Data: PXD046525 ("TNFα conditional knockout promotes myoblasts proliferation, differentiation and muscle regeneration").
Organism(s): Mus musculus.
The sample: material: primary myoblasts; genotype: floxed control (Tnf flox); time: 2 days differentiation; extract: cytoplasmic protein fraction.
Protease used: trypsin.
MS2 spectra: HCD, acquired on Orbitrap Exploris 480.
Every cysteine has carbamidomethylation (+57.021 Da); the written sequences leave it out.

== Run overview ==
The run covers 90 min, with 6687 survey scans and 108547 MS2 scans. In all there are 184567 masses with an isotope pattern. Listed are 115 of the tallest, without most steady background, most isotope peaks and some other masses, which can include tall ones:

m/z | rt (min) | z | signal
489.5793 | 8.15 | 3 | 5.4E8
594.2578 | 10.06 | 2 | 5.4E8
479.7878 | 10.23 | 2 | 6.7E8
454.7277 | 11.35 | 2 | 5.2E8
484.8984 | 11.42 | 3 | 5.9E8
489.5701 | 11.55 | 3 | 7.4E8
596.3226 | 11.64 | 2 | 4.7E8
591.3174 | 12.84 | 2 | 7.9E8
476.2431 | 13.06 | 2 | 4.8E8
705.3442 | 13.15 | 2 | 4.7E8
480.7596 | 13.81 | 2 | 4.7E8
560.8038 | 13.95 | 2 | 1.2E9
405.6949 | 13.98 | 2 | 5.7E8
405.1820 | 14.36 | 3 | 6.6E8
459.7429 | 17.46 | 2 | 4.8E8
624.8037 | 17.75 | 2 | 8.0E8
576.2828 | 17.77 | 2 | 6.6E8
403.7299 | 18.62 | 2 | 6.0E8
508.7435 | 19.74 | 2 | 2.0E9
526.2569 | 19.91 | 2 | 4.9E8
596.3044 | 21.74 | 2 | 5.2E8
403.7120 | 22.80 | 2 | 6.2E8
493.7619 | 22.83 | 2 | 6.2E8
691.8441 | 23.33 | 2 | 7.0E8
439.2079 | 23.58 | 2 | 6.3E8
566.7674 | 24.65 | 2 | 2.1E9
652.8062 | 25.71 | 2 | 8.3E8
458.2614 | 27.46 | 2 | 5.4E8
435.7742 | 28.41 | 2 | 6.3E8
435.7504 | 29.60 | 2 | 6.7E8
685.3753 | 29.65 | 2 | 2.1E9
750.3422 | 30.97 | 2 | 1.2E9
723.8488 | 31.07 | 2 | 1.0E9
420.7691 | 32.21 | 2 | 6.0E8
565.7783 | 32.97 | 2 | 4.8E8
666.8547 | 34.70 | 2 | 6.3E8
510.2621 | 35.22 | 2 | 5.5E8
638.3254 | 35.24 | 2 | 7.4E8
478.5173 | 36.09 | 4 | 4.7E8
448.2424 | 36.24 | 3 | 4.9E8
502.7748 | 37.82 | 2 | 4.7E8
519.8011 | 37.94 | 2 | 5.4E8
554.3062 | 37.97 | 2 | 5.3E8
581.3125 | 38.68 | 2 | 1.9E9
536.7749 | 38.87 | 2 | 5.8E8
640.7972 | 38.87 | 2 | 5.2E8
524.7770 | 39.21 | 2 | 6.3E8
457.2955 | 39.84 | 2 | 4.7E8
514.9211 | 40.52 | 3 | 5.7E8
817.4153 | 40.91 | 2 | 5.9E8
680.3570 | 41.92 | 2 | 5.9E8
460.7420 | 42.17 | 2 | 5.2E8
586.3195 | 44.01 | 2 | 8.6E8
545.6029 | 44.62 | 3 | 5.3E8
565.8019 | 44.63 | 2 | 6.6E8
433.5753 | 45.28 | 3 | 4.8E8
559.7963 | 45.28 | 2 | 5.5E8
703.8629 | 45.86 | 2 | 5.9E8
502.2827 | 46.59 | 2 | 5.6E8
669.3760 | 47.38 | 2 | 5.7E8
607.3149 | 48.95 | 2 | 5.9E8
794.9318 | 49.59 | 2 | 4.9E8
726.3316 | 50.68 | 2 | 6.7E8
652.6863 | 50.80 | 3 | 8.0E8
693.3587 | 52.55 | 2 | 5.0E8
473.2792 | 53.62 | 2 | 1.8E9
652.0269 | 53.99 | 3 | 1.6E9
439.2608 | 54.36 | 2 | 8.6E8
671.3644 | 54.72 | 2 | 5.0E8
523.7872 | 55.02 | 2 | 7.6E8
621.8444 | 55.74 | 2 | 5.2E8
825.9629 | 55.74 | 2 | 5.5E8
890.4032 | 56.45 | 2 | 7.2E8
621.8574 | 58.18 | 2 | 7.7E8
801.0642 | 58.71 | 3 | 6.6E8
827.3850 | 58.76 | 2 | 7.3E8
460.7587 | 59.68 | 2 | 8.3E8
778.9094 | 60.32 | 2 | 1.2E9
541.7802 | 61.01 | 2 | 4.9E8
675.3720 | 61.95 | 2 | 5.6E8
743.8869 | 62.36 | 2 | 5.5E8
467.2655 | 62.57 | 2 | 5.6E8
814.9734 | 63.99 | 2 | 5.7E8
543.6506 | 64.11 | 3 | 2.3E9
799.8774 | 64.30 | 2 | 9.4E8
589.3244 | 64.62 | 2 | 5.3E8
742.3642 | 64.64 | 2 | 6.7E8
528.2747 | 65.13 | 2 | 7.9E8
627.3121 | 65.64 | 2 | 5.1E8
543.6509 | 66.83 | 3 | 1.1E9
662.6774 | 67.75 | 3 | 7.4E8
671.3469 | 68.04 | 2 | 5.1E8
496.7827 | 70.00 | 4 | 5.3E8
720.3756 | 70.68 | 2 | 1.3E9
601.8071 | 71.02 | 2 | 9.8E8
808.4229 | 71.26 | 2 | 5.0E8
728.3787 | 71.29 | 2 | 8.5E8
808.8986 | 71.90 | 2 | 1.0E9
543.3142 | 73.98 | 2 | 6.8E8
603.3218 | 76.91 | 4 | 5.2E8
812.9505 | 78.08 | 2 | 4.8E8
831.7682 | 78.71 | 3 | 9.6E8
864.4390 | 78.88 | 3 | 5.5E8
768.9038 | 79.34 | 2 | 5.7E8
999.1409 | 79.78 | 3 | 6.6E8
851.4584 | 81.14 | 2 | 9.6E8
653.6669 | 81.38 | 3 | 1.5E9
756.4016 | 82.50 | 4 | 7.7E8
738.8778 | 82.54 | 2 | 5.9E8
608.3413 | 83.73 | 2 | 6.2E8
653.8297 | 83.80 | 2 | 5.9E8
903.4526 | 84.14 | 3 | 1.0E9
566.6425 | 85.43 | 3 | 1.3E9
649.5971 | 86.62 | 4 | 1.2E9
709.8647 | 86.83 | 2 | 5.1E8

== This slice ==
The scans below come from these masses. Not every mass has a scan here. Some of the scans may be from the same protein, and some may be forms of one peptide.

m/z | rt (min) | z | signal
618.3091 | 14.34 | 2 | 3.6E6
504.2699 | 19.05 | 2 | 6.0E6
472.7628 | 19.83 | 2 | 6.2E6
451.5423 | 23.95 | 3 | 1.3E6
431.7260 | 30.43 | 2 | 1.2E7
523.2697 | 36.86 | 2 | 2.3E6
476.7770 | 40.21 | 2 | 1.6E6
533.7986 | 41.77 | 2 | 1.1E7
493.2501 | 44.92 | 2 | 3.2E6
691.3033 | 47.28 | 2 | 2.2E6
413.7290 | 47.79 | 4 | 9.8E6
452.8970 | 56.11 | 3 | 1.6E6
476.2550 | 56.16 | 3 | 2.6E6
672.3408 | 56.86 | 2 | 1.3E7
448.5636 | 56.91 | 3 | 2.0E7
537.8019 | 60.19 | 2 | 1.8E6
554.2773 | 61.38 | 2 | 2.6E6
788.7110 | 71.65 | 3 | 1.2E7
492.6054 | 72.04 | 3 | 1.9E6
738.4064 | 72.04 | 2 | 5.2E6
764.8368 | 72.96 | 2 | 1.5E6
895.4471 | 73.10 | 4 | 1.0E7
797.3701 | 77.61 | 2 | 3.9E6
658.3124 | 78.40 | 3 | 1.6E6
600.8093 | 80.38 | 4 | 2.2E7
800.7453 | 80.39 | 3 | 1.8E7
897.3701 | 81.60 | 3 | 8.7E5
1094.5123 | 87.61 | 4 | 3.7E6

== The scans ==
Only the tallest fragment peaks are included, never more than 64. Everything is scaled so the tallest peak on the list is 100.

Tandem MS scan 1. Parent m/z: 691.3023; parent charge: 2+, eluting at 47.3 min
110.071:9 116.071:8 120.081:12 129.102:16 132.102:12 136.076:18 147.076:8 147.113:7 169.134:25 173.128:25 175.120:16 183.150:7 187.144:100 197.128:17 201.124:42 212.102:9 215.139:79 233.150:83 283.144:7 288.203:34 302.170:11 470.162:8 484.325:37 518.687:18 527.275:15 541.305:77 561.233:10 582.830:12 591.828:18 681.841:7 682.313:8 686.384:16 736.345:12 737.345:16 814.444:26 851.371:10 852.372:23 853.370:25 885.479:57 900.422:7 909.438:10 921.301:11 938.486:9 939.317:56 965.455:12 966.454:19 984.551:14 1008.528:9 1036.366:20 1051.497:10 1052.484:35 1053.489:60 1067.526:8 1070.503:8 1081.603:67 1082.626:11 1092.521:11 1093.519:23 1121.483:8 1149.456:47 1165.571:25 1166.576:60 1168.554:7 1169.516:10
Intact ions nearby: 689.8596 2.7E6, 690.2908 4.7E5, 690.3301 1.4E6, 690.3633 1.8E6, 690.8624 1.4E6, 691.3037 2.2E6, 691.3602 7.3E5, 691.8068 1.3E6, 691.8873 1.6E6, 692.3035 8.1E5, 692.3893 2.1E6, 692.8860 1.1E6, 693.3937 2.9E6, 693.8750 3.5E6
Hits:
#1 SSDCMKDDPITL: 0.75
Fragment ions: y1 at 132.102, y2 at 233.150, b8 at 939.317, b8^2 at 470.162, b9 at 1036.366, b9^2 at 518.687, b10 at 1149.456, y2-18 at 215.139, b8-18 at 921.301, a2 at 147.076

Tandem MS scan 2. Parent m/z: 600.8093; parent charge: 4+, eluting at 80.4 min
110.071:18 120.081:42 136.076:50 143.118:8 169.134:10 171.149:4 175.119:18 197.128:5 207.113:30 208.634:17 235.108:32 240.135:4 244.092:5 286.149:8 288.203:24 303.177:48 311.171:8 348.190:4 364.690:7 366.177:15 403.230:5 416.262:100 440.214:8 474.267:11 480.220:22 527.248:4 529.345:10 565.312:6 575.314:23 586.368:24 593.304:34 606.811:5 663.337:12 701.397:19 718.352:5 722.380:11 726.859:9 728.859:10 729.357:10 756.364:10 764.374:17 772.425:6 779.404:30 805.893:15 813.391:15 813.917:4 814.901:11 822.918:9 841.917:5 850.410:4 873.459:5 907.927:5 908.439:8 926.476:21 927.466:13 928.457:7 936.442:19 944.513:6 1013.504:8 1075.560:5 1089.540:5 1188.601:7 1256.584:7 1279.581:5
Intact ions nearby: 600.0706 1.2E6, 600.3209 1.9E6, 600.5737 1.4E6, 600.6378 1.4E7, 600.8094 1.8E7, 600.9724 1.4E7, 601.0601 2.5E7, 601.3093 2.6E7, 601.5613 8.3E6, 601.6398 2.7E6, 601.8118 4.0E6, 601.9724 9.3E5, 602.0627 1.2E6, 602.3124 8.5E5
Hits:
#1 DIHNIYGLYVHMATADGLIQR: 0.99
Fragment ions: y1 at 175.119, y2 at 303.177, y3 at 416.262, y3^2 at 208.634, y4 at 529.345, y5 at 586.368, y6 at 701.397, y7 at 772.425, y9 at 944.513, y10 at 1075.560, y11^2 at 606.811, y15^2 at 822.918, b3 at 366.177, b4 at 480.220, b5 at 593.304, b6 at 756.364, b7 at 813.391, b8 at 926.476, b9 at 1089.540, b10 at 1188.601, b11^2 at 663.337, b12^2 at 728.859, b13^2 at 764.374, b14^2 at 814.901, b15^2 at 850.410, b16^2 at 907.927, b17^2 at 936.442, y2-17 at 286.149, y13-17^2 at 729.357, y15-18^2 at 813.917, b14-18^2 at 805.893, b15-17^2 at 841.917, a5 at 565.312, ADG internal at 244.092, imm(H) at 110.071, imm(Y) at 136.076
Probably co-isolated: AYLPVNESFGFTADLR (3+, m/z 600.64): b2 at 235.108, y2 at 288.203, b3 at 348.190, y3 at 403.230, y4 at 474.267, y5 at 575.314, y6 at 722.380, y7 at 779.404, y9 at 1013.504, y11 at 1256.584

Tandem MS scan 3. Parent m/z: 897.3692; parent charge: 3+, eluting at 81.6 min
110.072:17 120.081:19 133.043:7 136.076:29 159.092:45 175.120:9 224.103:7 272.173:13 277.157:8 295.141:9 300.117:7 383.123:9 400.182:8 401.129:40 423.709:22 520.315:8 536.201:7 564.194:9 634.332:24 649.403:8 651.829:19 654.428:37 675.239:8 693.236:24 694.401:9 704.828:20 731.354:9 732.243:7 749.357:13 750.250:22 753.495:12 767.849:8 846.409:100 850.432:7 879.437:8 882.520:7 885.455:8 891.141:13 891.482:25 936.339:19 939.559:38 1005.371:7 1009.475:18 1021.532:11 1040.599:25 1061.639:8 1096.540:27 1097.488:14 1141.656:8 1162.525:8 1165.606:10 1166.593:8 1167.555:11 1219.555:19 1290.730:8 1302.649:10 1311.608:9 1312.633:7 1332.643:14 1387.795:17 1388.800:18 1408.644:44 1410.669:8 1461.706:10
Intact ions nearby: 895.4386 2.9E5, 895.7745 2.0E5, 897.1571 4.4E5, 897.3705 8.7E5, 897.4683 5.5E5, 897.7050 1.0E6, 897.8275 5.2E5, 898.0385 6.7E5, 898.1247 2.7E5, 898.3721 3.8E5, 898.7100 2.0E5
Hits:
#1 [Delta:H(2)C(2)]-DGSDYEGWCWPGSASYPDFTNPR: 0.85
Fragment ions: y1 at 175.120, y2 at 272.173, y5 at 634.332, y6 at 749.357, y7 at 846.409, y7^2 at 423.709, y8 at 1009.475, y10 at 1167.555, y12 at 1311.608, y13 at 1408.644, y13^2 at 704.828, b4 at 401.129, b5 at 564.194, b6 at 693.236, b7 at 750.250, b8 at 936.339, y6-18 at 731.354, b4-18 at 383.123, b7-18 at 732.243, a5 at 536.201, PGSAS internal at 400.182, imm(F) at 120.081, imm(C(cam)) at 133.043, imm(Y) at 136.076, imm(W) at 159.092

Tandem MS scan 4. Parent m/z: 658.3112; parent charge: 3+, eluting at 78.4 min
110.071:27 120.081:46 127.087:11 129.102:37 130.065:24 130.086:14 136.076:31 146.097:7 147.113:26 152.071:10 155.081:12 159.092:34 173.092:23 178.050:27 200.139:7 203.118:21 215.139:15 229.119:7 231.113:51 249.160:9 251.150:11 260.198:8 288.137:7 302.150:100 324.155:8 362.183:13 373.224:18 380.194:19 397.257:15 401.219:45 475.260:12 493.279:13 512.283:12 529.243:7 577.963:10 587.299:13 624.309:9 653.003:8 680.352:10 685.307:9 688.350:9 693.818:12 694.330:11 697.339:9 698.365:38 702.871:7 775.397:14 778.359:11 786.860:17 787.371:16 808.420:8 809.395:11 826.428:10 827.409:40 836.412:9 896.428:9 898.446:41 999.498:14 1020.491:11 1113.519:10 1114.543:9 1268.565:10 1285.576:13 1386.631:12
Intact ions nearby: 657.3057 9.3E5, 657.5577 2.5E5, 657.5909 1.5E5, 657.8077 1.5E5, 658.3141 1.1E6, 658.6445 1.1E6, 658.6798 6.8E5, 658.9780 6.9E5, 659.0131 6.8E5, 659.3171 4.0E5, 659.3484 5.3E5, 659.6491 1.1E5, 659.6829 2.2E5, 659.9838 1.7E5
Hits:
#1 [Delta:H(2)C(2)]-FGAVWTGDNTAEWDHLK: 0.90
Fragment ions: y1 at 147.113, y2 at 260.198, y3 at 397.257, y4 at 512.283, y5 at 698.365, y6 at 827.409, y7 at 898.446, y8 at 999.498, y11 at 1285.576, y12 at 1386.631, y12^2 at 693.818, y13^2 at 786.860, b2 at 231.113, b3 at 302.150, b4 at 401.219, b5 at 587.299, b6 at 688.350, y1-18 at 129.102, y1-17 at 130.086, y5-18 at 680.352, y6-18 at 809.395, y11-17 at 1268.565, y12-17^2 at 685.307, a1 at 146.097, a2 at 203.118, a4 at 373.224, TA-18 internal at 155.081, TA internal at 173.092, HL internal at 251.150, WT internal at 288.137, imm(H) at 110.071, imm(F) at 120.081, imm(W) at 159.092

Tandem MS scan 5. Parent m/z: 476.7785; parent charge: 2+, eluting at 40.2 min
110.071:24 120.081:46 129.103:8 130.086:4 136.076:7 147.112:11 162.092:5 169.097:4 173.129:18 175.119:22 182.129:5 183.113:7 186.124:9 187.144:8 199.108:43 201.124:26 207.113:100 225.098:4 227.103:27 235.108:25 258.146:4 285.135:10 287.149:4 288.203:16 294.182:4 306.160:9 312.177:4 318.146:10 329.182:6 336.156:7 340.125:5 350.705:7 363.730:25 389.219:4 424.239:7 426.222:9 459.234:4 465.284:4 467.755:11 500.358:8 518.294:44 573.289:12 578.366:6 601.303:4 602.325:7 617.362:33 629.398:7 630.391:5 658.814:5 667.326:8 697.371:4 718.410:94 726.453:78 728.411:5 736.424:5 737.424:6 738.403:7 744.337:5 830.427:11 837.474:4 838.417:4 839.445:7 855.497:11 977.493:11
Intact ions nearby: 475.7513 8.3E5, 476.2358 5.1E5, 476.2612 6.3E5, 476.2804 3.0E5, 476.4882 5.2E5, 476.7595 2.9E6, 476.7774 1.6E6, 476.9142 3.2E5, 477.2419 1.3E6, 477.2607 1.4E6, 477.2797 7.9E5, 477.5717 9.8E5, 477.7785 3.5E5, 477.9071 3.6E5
Hits:
#1 PEPELLVR: 0.98
Fragment ions: y1 at 175.119, y4 at 500.358, y5 at 629.398, y6 at 726.453, y6^2 at 363.730, y7 at 855.497, b2 at 227.103, a2 at 199.108

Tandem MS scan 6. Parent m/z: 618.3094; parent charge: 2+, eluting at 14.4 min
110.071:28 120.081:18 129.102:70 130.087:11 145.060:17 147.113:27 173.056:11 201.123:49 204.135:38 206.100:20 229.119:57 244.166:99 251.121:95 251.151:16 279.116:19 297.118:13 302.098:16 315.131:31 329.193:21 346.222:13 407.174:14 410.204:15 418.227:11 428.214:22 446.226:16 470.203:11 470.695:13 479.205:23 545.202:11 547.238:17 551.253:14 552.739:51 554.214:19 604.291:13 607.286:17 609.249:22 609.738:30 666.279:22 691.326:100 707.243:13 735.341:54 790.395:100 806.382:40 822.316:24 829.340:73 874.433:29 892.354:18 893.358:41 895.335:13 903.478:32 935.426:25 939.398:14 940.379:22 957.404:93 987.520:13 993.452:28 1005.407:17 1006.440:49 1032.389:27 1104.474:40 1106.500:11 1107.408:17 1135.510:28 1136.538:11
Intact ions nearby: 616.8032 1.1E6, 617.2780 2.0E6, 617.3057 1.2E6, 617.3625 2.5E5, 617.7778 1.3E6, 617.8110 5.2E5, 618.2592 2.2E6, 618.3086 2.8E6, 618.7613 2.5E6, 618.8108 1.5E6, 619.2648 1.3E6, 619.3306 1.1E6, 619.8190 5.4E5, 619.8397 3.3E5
Hits:
#1 SGSTLVSSSADPK: 0.99
Fragment ions: y1 at 147.113, y2 at 244.166, y6 at 604.291, y7 at 691.326, y8 at 790.395, y9 at 903.478, b2 at 145.060, b5 at 446.226, b9 at 806.382, y1-18 at 129.102, y1-17 at 130.087, b4-18 at 315.131, b5-18 at 428.214, a5 at 418.227

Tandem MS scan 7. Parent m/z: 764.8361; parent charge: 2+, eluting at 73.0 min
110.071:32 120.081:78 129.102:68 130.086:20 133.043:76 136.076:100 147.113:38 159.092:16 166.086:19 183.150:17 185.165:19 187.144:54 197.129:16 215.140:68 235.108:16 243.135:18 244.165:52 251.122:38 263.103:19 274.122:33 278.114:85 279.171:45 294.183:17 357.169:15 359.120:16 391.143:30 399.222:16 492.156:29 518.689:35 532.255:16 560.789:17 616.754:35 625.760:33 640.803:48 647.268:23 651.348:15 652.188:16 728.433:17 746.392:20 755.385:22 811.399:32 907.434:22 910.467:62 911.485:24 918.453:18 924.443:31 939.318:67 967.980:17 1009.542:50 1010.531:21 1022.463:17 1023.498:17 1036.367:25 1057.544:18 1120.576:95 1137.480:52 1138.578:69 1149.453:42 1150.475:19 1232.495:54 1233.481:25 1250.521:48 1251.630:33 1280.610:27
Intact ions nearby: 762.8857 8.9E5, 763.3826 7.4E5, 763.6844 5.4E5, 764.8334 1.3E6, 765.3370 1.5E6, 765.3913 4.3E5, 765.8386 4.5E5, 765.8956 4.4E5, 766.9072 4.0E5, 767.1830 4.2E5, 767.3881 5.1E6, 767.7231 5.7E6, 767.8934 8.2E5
Hits:
#1 SSDCMKDDPITLF: 0.70
Fragment ions: y1 at 166.086, y2 at 279.171, b8 at 939.318, b9 at 1036.367, b9^2 at 518.689, b10 at 1149.453, b11 at 1250.521, b11^2 at 625.760, b11-18 at 1232.495, b11-17 at 1233.481, b11-18^2 at 616.754, imm(F) at 120.081, imm(C(cam)) at 133.043

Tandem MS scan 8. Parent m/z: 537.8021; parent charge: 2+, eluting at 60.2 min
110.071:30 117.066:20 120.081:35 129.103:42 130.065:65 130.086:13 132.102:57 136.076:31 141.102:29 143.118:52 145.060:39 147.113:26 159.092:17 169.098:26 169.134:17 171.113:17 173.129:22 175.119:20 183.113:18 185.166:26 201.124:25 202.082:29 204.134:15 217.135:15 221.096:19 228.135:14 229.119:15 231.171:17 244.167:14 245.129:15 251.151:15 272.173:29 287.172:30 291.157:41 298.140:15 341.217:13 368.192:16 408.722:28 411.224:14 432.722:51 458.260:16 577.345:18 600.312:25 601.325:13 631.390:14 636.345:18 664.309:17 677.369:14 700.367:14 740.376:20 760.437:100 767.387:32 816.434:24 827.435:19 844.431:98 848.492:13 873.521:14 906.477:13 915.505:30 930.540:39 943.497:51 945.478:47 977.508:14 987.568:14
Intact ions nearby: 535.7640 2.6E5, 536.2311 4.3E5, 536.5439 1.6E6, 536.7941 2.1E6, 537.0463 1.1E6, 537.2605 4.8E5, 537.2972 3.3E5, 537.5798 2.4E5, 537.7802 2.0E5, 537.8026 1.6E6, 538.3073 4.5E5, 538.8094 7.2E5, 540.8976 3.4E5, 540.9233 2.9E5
Hits:
#1 SGGIERPFVL: 0.99
Fragment ions: y1 at 132.102, y2 at 231.171, y5 at 631.390, y6 at 760.437, y7 at 873.521, y8 at 930.540, y9 at 987.568, b2 at 145.060, b3 at 202.082, b6 at 600.312, b8 at 844.431, b9 at 943.497, a2 at 117.066, a8 at 816.434, a9 at 915.505, GGI internal at 228.135, imm(F) at 120.081

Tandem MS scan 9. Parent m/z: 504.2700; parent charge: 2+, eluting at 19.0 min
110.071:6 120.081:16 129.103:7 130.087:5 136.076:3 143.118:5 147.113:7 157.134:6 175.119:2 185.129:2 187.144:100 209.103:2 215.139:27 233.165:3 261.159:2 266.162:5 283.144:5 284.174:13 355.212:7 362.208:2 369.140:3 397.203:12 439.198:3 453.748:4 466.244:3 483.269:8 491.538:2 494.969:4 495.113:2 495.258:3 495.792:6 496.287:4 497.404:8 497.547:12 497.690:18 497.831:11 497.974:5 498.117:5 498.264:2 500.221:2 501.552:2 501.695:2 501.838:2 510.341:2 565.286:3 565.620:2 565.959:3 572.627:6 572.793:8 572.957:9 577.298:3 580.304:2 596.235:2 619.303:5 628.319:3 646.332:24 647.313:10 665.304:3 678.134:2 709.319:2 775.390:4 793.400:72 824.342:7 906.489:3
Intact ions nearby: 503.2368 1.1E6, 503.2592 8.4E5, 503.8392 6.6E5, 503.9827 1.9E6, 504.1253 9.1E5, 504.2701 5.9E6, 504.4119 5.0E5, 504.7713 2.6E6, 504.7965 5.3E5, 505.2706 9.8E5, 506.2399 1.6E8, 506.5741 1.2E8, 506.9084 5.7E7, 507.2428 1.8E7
Hits:
#1 TLFYQAHK: 0.99
Fragment ions: y1 at 147.113, y2 at 284.174, y3 at 355.212, y4 at 483.269, y5 at 646.332, y6 at 793.400, y6^2 at 397.203, y7 at 906.489, y7^2 at 453.748, b2 at 215.139, b3 at 362.208, y1-18 at 129.103, y1-17 at 130.087, y2-18 at 266.162, y4-17 at 466.244, a2 at 187.144, precursor-18^2 at 495.258, AH internal at 209.103, LF-28 internal at 233.165, LF internal at 261.159, FYQ internal at 439.198, imm(H) at 110.071, imm(F) at 120.081, imm(Y) at 136.076

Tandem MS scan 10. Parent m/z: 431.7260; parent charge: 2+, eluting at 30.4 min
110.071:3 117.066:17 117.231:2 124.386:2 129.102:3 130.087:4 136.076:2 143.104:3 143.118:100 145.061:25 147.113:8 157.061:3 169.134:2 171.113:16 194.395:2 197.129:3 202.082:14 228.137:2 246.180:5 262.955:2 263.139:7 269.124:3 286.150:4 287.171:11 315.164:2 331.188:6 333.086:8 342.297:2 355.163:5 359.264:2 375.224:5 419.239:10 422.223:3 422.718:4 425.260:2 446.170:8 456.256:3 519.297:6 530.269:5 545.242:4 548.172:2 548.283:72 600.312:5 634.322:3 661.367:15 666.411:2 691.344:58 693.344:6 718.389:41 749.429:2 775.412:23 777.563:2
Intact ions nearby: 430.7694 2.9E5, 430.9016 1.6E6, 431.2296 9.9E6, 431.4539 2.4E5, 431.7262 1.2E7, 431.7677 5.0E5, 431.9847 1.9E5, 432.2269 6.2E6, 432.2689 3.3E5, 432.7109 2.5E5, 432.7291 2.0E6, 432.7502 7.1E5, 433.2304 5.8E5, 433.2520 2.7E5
Relative to scan 8, the neutral mass is about 212.15 Da lighter. Shared peaks include that scan's b2, b3 and b6. Shifted by that mass: scan 8's y5 to 419.239 (y3 here), y6 to 548.283 (y4 here), y7 to 661.367 (y5 here), y8 to 718.389 (y6 here), y9 to 775.412 (y7 here).
Hits:
#1 SGGIERPF: 0.99
Fragment ions: y2 at 263.139, y3 at 419.239, y4 at 548.283, y5 at 661.367, y5^2 at 331.188, y6 at 718.389, y7 at 775.412, b2 at 145.061, b3 at 202.082, b4 at 315.164, b6 at 600.312, y4-18 at 530.269, a2 at 117.066, a4 at 287.171, precursor-18^2 at 422.718, GI-28 internal at 143.118, GI internal at 171.113, ER internal at 286.150, GIER internal at 456.256

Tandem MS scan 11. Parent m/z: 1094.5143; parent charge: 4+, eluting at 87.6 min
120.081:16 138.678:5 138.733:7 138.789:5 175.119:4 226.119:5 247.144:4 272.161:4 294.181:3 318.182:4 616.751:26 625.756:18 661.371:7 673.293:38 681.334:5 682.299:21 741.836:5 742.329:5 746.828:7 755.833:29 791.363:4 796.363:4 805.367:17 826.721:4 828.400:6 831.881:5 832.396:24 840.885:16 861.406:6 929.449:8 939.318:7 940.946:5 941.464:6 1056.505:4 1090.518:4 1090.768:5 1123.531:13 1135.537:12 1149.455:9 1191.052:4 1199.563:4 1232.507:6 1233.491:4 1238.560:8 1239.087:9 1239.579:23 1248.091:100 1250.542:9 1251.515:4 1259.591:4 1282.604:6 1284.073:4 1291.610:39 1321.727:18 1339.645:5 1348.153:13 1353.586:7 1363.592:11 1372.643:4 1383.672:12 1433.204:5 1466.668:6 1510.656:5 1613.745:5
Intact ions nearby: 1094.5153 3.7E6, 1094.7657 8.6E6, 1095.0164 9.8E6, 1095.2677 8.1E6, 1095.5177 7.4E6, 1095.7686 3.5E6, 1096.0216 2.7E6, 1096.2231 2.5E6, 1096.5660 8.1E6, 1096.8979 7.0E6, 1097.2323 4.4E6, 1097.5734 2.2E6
Hits:
#1 SSDCMKDDPITLFVALSPQGTAQGELFLDDGHTFNYQTR: 0.99
Fragment ions: y1 at 175.119, y5 at 681.334, y6 at 828.400, y7 at 929.449, y9 at 1123.531, y10 at 1238.560, y11 at 1353.586, y12 at 1466.668, y13 at 1613.745, y18^2 at 1056.505, y20^2 at 1135.537, y21^2 at 1199.563, y22^2 at 1248.091, y22^3 at 832.396, y23^2 at 1291.610, y23^3 at 861.406, y24^2 at 1348.153, y25^2 at 1383.672, y26^2 at 1433.204, b8 at 939.318, b10 at 1149.455, b11^2 at 625.756, b12 at 1363.592, b12^2 at 682.299, b13 at 1510.656, b13^2 at 755.833, b14^2 at 805.367, b15^2 at 840.885, b17^2 at 940.946, y21-17^2 at 1191.052, y22-18^2 at 1239.087, y22-17^2 at 1239.579, y23-18^2 at 1282.604, y24-17^2 at 1339.645, b11-18 at 1232.507, b11-17 at 1233.491, b11-18^2 at 616.751, b12-18^2 at 673.293, b13-18^2 at 746.828, b14-18^2 at 796.363, b15-18^2 at 831.881, b26-18^2 at 1372.643, PQ internal at 226.119, FV internal at 247.144, ALS internal at 272.161, FVA internal at 318.182, imm(F) at 120.081

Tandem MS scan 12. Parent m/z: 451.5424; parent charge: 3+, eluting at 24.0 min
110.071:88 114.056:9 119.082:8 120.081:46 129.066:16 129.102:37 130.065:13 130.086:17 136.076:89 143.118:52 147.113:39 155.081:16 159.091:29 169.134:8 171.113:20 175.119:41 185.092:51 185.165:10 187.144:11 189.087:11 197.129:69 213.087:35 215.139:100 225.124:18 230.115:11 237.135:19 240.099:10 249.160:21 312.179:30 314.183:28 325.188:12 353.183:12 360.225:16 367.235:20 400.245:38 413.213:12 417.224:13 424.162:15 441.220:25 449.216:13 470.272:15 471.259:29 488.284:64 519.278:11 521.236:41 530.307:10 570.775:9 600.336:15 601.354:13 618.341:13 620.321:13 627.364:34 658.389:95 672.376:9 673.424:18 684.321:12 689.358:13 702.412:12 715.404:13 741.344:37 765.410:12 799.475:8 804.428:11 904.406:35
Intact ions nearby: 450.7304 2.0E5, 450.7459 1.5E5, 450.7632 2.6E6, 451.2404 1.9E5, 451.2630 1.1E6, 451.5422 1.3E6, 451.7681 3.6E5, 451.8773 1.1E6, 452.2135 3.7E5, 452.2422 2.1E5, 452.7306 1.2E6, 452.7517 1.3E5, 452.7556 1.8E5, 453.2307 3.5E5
Hits:
#1 [Delta:H(2)C(2)]-DAVHYGGWEHR: 0.70
Fragment ions: y1 at 175.119, y2 at 312.179, y3 at 441.220, y5 at 684.321, y6 at 741.344, y7 at 904.406, y8^2 at 521.236, y9^2 at 570.775, b2 at 213.087, b4 at 449.216, a1 at 114.056, a2 at 185.092, imm(H) at 110.071, imm(Y) at 136.076, imm(W) at 159.091

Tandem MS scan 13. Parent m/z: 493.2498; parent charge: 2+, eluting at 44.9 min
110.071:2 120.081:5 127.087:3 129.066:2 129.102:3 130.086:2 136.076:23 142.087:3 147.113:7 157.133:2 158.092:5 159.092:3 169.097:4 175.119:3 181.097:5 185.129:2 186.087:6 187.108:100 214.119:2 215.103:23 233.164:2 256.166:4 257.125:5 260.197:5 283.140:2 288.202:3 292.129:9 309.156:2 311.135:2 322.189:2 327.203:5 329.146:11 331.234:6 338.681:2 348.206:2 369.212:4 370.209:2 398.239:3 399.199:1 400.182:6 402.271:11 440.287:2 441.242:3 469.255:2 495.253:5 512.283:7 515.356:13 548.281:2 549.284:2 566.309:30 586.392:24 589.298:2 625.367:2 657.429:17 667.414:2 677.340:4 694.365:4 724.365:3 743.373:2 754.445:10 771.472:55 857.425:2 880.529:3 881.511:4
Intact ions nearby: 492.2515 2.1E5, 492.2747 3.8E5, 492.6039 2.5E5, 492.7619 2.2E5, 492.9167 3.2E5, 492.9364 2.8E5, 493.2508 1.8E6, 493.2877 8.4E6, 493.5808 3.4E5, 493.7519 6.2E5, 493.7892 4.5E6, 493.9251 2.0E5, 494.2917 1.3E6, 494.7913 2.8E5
Hits:
#1 GAYQPFFR: 0.99
Fragment ions: y1 at 175.119, y2 at 322.189, y3 at 469.255, y4 at 566.309, y5 at 694.365, y6 at 857.425, b2 at 129.066, b3 at 292.129, y1-17 at 158.092, y4-17 at 549.284, y5-17 at 677.340, imm(F) at 120.081, imm(Y) at 136.076

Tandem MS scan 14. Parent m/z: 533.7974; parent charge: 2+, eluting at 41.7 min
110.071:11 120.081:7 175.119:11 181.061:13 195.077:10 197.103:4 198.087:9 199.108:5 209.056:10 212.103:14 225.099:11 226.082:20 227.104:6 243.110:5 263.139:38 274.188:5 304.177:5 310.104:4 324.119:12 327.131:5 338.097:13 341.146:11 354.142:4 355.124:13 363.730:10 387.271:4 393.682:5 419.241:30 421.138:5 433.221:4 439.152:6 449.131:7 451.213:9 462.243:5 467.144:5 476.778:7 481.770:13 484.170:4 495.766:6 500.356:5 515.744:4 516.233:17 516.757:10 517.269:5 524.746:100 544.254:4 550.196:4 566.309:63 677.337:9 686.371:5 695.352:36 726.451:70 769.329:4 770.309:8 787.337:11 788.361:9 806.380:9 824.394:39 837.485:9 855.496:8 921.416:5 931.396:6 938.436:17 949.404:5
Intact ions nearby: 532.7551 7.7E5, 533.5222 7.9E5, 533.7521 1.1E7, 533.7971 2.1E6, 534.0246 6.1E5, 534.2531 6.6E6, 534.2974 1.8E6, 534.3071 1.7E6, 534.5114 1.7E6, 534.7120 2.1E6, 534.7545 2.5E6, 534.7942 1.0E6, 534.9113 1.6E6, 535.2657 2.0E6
Compared with scan 5, the neutral mass is about 114.04 Da heavier. The peaks in common include scan 5's y1, y4, y6, y6^2 and y7. Moved by the same mass: scan 5's b2 to 341.146 (b3 here).
Hits:
#1 NPEPELLVR: 0.99
Fragment ions: y1 at 175.119, y2 at 274.188, y3 at 387.271, y4 at 500.356, y6 at 726.451, y6^2 at 363.730, y7 at 855.496, y8^2 at 476.778, b2 at 212.103, b3 at 341.146, y7-18 at 837.485, y7-18^2 at 419.241, b2-17 at 195.077, b3-17 at 324.119

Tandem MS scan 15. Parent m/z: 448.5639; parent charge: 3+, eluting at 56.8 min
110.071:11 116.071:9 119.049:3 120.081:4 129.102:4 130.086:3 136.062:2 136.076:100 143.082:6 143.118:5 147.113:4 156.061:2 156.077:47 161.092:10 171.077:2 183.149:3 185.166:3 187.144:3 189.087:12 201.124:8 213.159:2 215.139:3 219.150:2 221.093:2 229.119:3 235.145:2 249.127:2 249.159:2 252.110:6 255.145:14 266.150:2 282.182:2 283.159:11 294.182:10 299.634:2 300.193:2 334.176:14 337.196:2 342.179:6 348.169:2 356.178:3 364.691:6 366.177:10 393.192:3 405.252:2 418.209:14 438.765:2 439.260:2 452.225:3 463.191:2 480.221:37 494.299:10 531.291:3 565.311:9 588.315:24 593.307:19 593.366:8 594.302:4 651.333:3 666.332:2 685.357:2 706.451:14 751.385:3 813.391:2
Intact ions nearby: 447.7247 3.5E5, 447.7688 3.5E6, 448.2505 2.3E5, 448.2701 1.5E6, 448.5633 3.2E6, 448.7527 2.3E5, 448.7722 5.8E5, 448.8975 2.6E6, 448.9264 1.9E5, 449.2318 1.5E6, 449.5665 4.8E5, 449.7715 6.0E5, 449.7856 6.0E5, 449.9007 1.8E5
Against scan 2, the neutral mass is about 1056.54 Da lighter. The peaks in common include scan 2's b3, b4, b5 and b7.
Hits:
#1 DIHNIYGLYVH: 0.99
Fragment ions: y1 at 156.077, y2 at 255.145, y3 at 418.209, y4 at 531.291, y4^2 at 266.150, y5 at 588.315, y6 at 751.385, b2 at 229.119, b3 at 366.177, b4 at 480.221, b5 at 593.307, b7 at 813.391, b3-18 at 348.169, b4-17 at 463.191, a2 at 201.124, a4 at 452.225, a5 at 565.311, YG internal at 221.093, HN internal at 252.110, IYG internal at 334.176, imm(H) at 110.071, imm(Y) at 136.076

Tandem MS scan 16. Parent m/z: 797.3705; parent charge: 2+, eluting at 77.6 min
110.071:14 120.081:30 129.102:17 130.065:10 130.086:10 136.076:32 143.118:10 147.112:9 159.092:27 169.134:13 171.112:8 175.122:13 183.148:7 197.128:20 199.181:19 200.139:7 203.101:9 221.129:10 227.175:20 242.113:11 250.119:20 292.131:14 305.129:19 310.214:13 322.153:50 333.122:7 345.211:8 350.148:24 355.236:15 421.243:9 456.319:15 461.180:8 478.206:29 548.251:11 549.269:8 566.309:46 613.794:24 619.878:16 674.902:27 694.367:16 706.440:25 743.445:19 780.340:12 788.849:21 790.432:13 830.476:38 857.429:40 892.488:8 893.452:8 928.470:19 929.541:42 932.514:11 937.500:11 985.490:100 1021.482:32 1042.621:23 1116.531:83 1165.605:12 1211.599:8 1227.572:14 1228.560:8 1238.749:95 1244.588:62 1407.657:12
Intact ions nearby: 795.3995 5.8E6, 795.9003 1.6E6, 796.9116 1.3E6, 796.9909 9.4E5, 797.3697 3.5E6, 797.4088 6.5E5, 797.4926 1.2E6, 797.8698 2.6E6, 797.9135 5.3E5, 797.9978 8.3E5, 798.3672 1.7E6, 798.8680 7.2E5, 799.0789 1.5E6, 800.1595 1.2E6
Relative to scan 13, the neutral mass is about 608.24 Da heavier. The peaks in common include that scan's y1, y4, y5 and y6.
Hits:
#1 WYQMGAYQPFFR: 0.99
Fragment ions: y1 at 175.122, y4 at 566.309, y5 at 694.367, y6 at 857.429, y7 at 928.470, y8 at 985.490, y9 at 1116.531, y10 at 1244.588, y11 at 1407.657, b2 at 350.148, b3 at 478.206, y10-17 at 1227.572, b3-17 at 461.180, a2 at 322.153, precursor-17^2 at 788.849, YQ internal at 292.131, imm(F) at 120.081, imm(Y) at 136.076, imm(W) at 159.092

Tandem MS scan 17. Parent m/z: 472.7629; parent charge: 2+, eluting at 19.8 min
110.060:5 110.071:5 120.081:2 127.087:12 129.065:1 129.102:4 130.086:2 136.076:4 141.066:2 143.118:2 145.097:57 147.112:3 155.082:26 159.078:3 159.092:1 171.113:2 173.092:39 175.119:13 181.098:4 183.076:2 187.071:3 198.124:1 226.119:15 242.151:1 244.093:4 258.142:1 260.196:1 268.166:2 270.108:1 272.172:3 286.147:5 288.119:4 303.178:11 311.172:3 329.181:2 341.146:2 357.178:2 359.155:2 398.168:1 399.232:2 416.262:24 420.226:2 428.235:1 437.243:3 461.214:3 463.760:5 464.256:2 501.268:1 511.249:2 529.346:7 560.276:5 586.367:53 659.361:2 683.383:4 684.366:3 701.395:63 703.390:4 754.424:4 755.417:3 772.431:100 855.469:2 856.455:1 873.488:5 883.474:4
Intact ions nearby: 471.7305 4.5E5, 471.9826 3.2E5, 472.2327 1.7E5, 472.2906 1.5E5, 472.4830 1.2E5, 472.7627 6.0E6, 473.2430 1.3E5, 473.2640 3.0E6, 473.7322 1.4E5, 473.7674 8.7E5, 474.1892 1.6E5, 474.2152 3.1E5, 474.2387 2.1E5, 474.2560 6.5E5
Against scan 2, the neutral mass is about 1455.70 Da lighter. Shared peaks include scan 2's y1, y2, y3, y4, y5, y6 and y7.
Hits:
#1 ATADGLIQR: 0.99
Fragment ions: y1 at 175.119, y2 at 303.178, y3 at 416.262, y4 at 529.346, y5 at 586.367, y6 at 701.395, y7 at 772.431, y8^2 at 437.243, b2 at 173.092, b4 at 359.155, y3-17 at 399.232, y6-18 at 683.383, y6-17 at 684.366, y7-18 at 754.424, y8-18 at 855.469, y8-17 at 856.455, y8-18^2 at 428.235, b2-18 at 155.082, b3-18 at 226.119, b4-18 at 341.146, b5-18 at 398.168, b6-18 at 511.249, a2 at 145.097, precursor-18^2 at 463.760, GL-28 internal at 143.118, AD-28 internal at 159.078, GL internal at 171.113, AD internal at 187.071, IQ internal at 242.151, ADG internal at 244.093, TAD-18 internal at 270.108, TAD internal at 288.119, ADGL internal at 357.178

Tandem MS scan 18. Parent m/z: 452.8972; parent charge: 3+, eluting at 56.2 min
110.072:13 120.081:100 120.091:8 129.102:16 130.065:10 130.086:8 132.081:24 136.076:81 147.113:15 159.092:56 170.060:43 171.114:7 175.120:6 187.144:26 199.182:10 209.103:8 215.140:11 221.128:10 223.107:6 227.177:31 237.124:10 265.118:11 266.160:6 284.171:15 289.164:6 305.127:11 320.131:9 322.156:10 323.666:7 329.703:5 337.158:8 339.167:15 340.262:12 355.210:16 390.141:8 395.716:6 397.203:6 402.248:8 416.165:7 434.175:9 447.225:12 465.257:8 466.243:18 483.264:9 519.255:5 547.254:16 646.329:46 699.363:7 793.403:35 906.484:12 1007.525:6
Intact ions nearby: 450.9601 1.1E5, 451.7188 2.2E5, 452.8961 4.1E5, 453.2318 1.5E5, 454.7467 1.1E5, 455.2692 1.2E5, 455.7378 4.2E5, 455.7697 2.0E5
Relative to scan 9, this peptide measures about 349.14 Da heavier. Shared peaks include that scan's y1, y2, y3, y4, y5, y6, y6^2 and y7.
Hits:
#1 WYTLFYQAHK: 0.99
Fragment ions: y1 at 147.113, y2 at 284.171, y3 at 355.210, y4 at 483.264, y5 at 646.329, y5^2 at 323.666, y6 at 793.403, y6^2 at 397.203, y7 at 906.484, y8 at 1007.525, y1-18 at 129.102, y1-17 at 130.086, y2-18 at 266.160, y4-18 at 465.257, y4-17 at 466.243, a2 at 322.156, precursor-17^3 at 447.225, TL-28 internal at 187.144, AH internal at 209.103, TL internal at 215.140, YT-28 internal at 237.124, YT internal at 265.118, imm(H) at 110.072, imm(F) at 120.081, imm(Y) at 136.076, imm(W) at 159.092

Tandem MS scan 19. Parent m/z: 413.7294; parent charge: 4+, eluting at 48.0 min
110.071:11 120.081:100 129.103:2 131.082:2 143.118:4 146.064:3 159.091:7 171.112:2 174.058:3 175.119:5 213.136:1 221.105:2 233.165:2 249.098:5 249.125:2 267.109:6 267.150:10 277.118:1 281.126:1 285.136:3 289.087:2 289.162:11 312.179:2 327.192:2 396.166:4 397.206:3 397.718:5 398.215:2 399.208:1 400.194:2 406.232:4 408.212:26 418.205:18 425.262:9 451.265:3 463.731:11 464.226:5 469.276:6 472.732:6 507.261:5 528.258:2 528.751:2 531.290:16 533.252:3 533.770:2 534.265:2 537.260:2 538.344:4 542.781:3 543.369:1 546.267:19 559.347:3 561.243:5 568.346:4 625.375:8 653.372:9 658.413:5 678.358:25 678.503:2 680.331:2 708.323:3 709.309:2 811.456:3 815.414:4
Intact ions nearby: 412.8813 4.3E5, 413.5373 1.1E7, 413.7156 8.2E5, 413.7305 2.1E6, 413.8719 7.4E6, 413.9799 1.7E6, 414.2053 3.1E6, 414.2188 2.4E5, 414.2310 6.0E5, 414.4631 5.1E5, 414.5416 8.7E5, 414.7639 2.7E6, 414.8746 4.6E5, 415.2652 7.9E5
Hits:
#1 KPGVSVASDWSIHLR: 0.99
Fragment ions: y1 at 175.119, y3 at 425.262, y3^2 at 213.136, y4 at 538.344, y5 at 625.375, y6 at 811.456, y6^2 at 406.232, y8^2 at 507.261, y9^2 at 542.781, b5 at 469.276, b6 at 568.346, y6-17^2 at 397.718, y9-18^2 at 533.770, y9-17^2 at 534.265, b5-18 at 451.265, imm(H) at 110.071, imm(W) at 159.091

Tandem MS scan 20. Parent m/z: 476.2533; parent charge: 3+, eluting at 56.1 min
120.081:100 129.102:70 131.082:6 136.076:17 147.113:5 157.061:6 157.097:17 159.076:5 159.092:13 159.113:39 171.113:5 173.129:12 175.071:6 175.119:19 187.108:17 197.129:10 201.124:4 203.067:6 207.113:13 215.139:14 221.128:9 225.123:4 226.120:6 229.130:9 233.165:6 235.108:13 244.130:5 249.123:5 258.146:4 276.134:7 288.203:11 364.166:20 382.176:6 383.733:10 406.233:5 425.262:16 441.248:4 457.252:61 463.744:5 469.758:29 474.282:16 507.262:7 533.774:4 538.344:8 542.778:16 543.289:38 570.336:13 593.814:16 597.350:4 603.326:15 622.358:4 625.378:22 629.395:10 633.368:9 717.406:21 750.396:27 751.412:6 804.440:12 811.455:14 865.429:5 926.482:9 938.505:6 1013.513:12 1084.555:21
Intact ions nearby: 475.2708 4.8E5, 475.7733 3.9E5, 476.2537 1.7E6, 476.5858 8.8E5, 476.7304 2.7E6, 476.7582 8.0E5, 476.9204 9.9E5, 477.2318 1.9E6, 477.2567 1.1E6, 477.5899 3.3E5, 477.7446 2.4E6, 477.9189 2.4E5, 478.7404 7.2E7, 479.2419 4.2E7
Relative to scan 19, the neutral mass is about 225.15 Da lighter. The peaks in common include scan 19's y1, y3, y4, y5, y6, y6^2, y8^2 and y9^2. Shifted by that mass: that scan's b5 to 244.130 (b3 here).
Hits:
#1 GVSVASDWSIHLR: 0.99
Fragment ions: y1 at 175.119, y2 at 288.203, y3 at 425.262, y4 at 538.344, y5 at 625.378, y6 at 811.455, y6^2 at 406.233, y7 at 926.482, y7^2 at 463.744, y8 at 1013.513, y8^2 at 507.262, y9 at 1084.555, y9^2 at 542.778, b2 at 157.097, b3 at 244.130, y9-18^2 at 533.774, b3-18 at 226.120, a2 at 129.102, SVA internal at 258.146, imm(W) at 159.092

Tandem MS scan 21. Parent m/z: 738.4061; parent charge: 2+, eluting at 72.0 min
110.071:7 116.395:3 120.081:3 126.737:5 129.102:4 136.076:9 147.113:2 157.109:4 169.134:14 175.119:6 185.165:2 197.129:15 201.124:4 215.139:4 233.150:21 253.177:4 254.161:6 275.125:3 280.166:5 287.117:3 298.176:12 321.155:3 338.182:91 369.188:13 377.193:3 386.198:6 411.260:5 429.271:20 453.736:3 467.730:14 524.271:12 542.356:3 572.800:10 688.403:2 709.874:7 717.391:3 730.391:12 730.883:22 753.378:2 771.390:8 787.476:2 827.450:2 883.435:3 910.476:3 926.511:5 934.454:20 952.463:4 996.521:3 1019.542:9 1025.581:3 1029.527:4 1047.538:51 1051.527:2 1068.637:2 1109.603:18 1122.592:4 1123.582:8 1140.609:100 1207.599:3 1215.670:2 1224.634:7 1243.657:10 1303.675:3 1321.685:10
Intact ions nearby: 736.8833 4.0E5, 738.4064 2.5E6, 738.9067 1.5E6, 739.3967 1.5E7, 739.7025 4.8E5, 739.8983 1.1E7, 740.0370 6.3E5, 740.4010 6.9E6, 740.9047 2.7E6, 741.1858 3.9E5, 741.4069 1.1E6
Hits:
#1 HHGPQTLYLPVTL: 0.99
Fragment ions: y2 at 233.150, y4 at 429.271, y5 at 542.356, b2 at 275.125, b7 at 771.390, b7^2 at 386.198, b8 at 934.454, b8^2 at 467.730, b9 at 1047.538, b9^2 at 524.271, b10^2 at 572.800, b11 at 1243.657, y2-18 at 215.139, y4-18 at 411.260, b7-18 at 753.378, b7-18^2 at 377.193, b9-18 at 1029.527, a9 at 1019.542, a11 at 1215.670, PVT-18 internal at 280.166, PVT internal at 298.176, imm(H) at 110.071, imm(Y) at 136.076

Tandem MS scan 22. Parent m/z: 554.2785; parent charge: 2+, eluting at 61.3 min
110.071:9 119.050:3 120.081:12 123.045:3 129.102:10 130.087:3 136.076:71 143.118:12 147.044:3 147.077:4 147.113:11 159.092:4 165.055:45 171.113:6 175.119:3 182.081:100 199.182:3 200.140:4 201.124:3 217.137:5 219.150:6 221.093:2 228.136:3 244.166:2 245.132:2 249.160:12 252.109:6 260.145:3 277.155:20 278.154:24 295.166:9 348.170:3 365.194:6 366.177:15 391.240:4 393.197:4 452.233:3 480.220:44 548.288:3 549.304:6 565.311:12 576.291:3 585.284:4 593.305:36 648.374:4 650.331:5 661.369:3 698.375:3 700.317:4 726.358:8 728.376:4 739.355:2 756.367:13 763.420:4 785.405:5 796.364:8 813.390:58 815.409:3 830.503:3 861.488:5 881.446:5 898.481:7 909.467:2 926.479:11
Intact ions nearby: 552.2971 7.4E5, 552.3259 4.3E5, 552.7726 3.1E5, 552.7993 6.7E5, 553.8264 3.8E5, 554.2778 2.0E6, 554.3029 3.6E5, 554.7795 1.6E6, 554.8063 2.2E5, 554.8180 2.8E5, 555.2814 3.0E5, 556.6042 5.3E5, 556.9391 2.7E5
Against scan 15, this peptide measures about 236.13 Da lighter. The peaks in common include that scan's b3, b4, b5 and b7. Moved by the same mass: that scan's y3 to 182.081 (y1 here), y4 to 295.166 (y2 here).
Hits:
#1 DIHNIYGLY: 0.99
Fragment ions: y1 at 182.081, y2 at 295.166, b3 at 366.177, b4 at 480.220, b5 at 593.305, b6 at 756.367, b7 at 813.390, b8 at 926.479, y2-18 at 277.155, b3-18 at 348.170, b7-17 at 796.364, a2 at 201.124, a5 at 565.311, a6 at 728.376, a8 at 898.481, GL-28 internal at 143.118, GL internal at 171.113, NI-28 internal at 200.140, YG internal at 221.093, NI internal at 228.136, HN internal at 252.109, IHN internal at 365.194, imm(H) at 110.071, imm(Y) at 136.076

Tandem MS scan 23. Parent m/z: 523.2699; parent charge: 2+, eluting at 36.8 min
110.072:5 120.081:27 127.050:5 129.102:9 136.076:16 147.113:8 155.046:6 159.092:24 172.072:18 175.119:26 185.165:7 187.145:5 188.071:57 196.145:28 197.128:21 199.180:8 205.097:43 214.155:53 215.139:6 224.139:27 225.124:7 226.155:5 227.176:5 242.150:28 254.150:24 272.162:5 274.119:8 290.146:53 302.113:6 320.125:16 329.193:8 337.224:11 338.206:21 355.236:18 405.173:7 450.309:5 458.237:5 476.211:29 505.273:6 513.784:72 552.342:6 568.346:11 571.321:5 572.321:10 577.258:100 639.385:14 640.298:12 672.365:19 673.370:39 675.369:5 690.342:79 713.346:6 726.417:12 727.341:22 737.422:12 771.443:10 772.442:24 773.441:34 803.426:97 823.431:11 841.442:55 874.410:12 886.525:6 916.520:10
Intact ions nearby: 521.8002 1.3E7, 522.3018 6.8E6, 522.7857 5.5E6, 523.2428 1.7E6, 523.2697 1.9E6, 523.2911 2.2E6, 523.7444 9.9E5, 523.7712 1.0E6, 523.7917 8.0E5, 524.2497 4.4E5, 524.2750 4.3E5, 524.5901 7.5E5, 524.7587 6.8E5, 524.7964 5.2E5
Hits:
#1 KPGVSVASDW: 0.99
Fragment ions: y1 at 205.097, y2 at 320.125, y5 at 577.258, b2 at 226.155, b6 at 568.346, b7 at 639.385, b8 at 726.417, b9 at 841.442, y2-18 at 302.113, b9-18 at 823.431, PGV internal at 254.150, imm(W) at 159.092

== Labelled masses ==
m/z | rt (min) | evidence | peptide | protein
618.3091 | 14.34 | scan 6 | SGSTLVSSSADPK | Ganab
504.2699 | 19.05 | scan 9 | TLFYQAHK | Ganab
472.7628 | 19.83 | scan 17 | ATADGLIQR | Ganab
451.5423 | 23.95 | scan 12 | [Delta:H(2)C(2)]-DAVHYGGWEHR (uncertain) | Ganab, if the peptide is right
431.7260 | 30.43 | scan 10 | SGGIERPF | Ganab
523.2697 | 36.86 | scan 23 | KPGVSVASDW | Ganab
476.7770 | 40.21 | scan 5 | PEPELLVR | Ganab
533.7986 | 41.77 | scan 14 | NPEPELLVR | Ganab
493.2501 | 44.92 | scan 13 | GAYQPFFR | Ganab (or a close relative)
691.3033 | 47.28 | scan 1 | SSDCMKDDPITL (uncertain) | Ganab, if the peptide is right
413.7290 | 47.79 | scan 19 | KPGVSVASDWSIHLR | Ganab
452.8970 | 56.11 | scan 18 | WYTLFYQAHK | Ganab
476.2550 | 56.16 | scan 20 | GVSVASDWSIHLR | Ganab
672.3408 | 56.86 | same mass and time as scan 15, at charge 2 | DIHNIYGLYVH | Ganab
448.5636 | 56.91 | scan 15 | DIHNIYGLYVH | Ganab
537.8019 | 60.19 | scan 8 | SGGIERPFVL | Ganab
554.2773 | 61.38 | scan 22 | DIHNIYGLY | Ganab
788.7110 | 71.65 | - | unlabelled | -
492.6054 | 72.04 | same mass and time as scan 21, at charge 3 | HHGPQTLYLPVTL | Ganab
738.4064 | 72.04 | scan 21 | HHGPQTLYLPVTL | Ganab
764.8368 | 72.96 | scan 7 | SSDCMKDDPITLF (uncertain) | Ganab, if the peptide is right
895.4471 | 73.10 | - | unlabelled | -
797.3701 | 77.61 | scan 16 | WYQMGAYQPFFR | Ganab
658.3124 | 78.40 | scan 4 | [Delta:H(2)C(2)]-FGAVWTGDNTAEWDHLK | Ganab
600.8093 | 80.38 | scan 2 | DIHNIYGLYVHMATADGLIQR | Ganab
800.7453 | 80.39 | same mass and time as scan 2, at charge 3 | DIHNIYGLYVHMATADGLIQR | Ganab
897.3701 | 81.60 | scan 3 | [Delta:H(2)C(2)]-DGSDYEGWCWPGSASYPDFTNPR | Ganab
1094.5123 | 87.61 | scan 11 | SSDCMKDDPITLFVALSPQGTAQGELFLDDGHTFNYQTR | Ganab

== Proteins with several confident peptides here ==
- Scans 2, 3, 4, 5, 6, 8, 9, 10, 11, 13, 14, 15, 16, 17, 18, 19, 20, 21, 22 and 23: 20 peptides of Neutral alpha-glucosidase AB (Ganab, Q8BHN3). These scans cover residues 494-516, 570-600, 611-627, 654-674, 711-720, 785-797, 819-857, 868-880 and 930-944 of its 944 residues. 1 of the peptides could also come from a close relative. Scans 1, 7 and 12 may belong here too.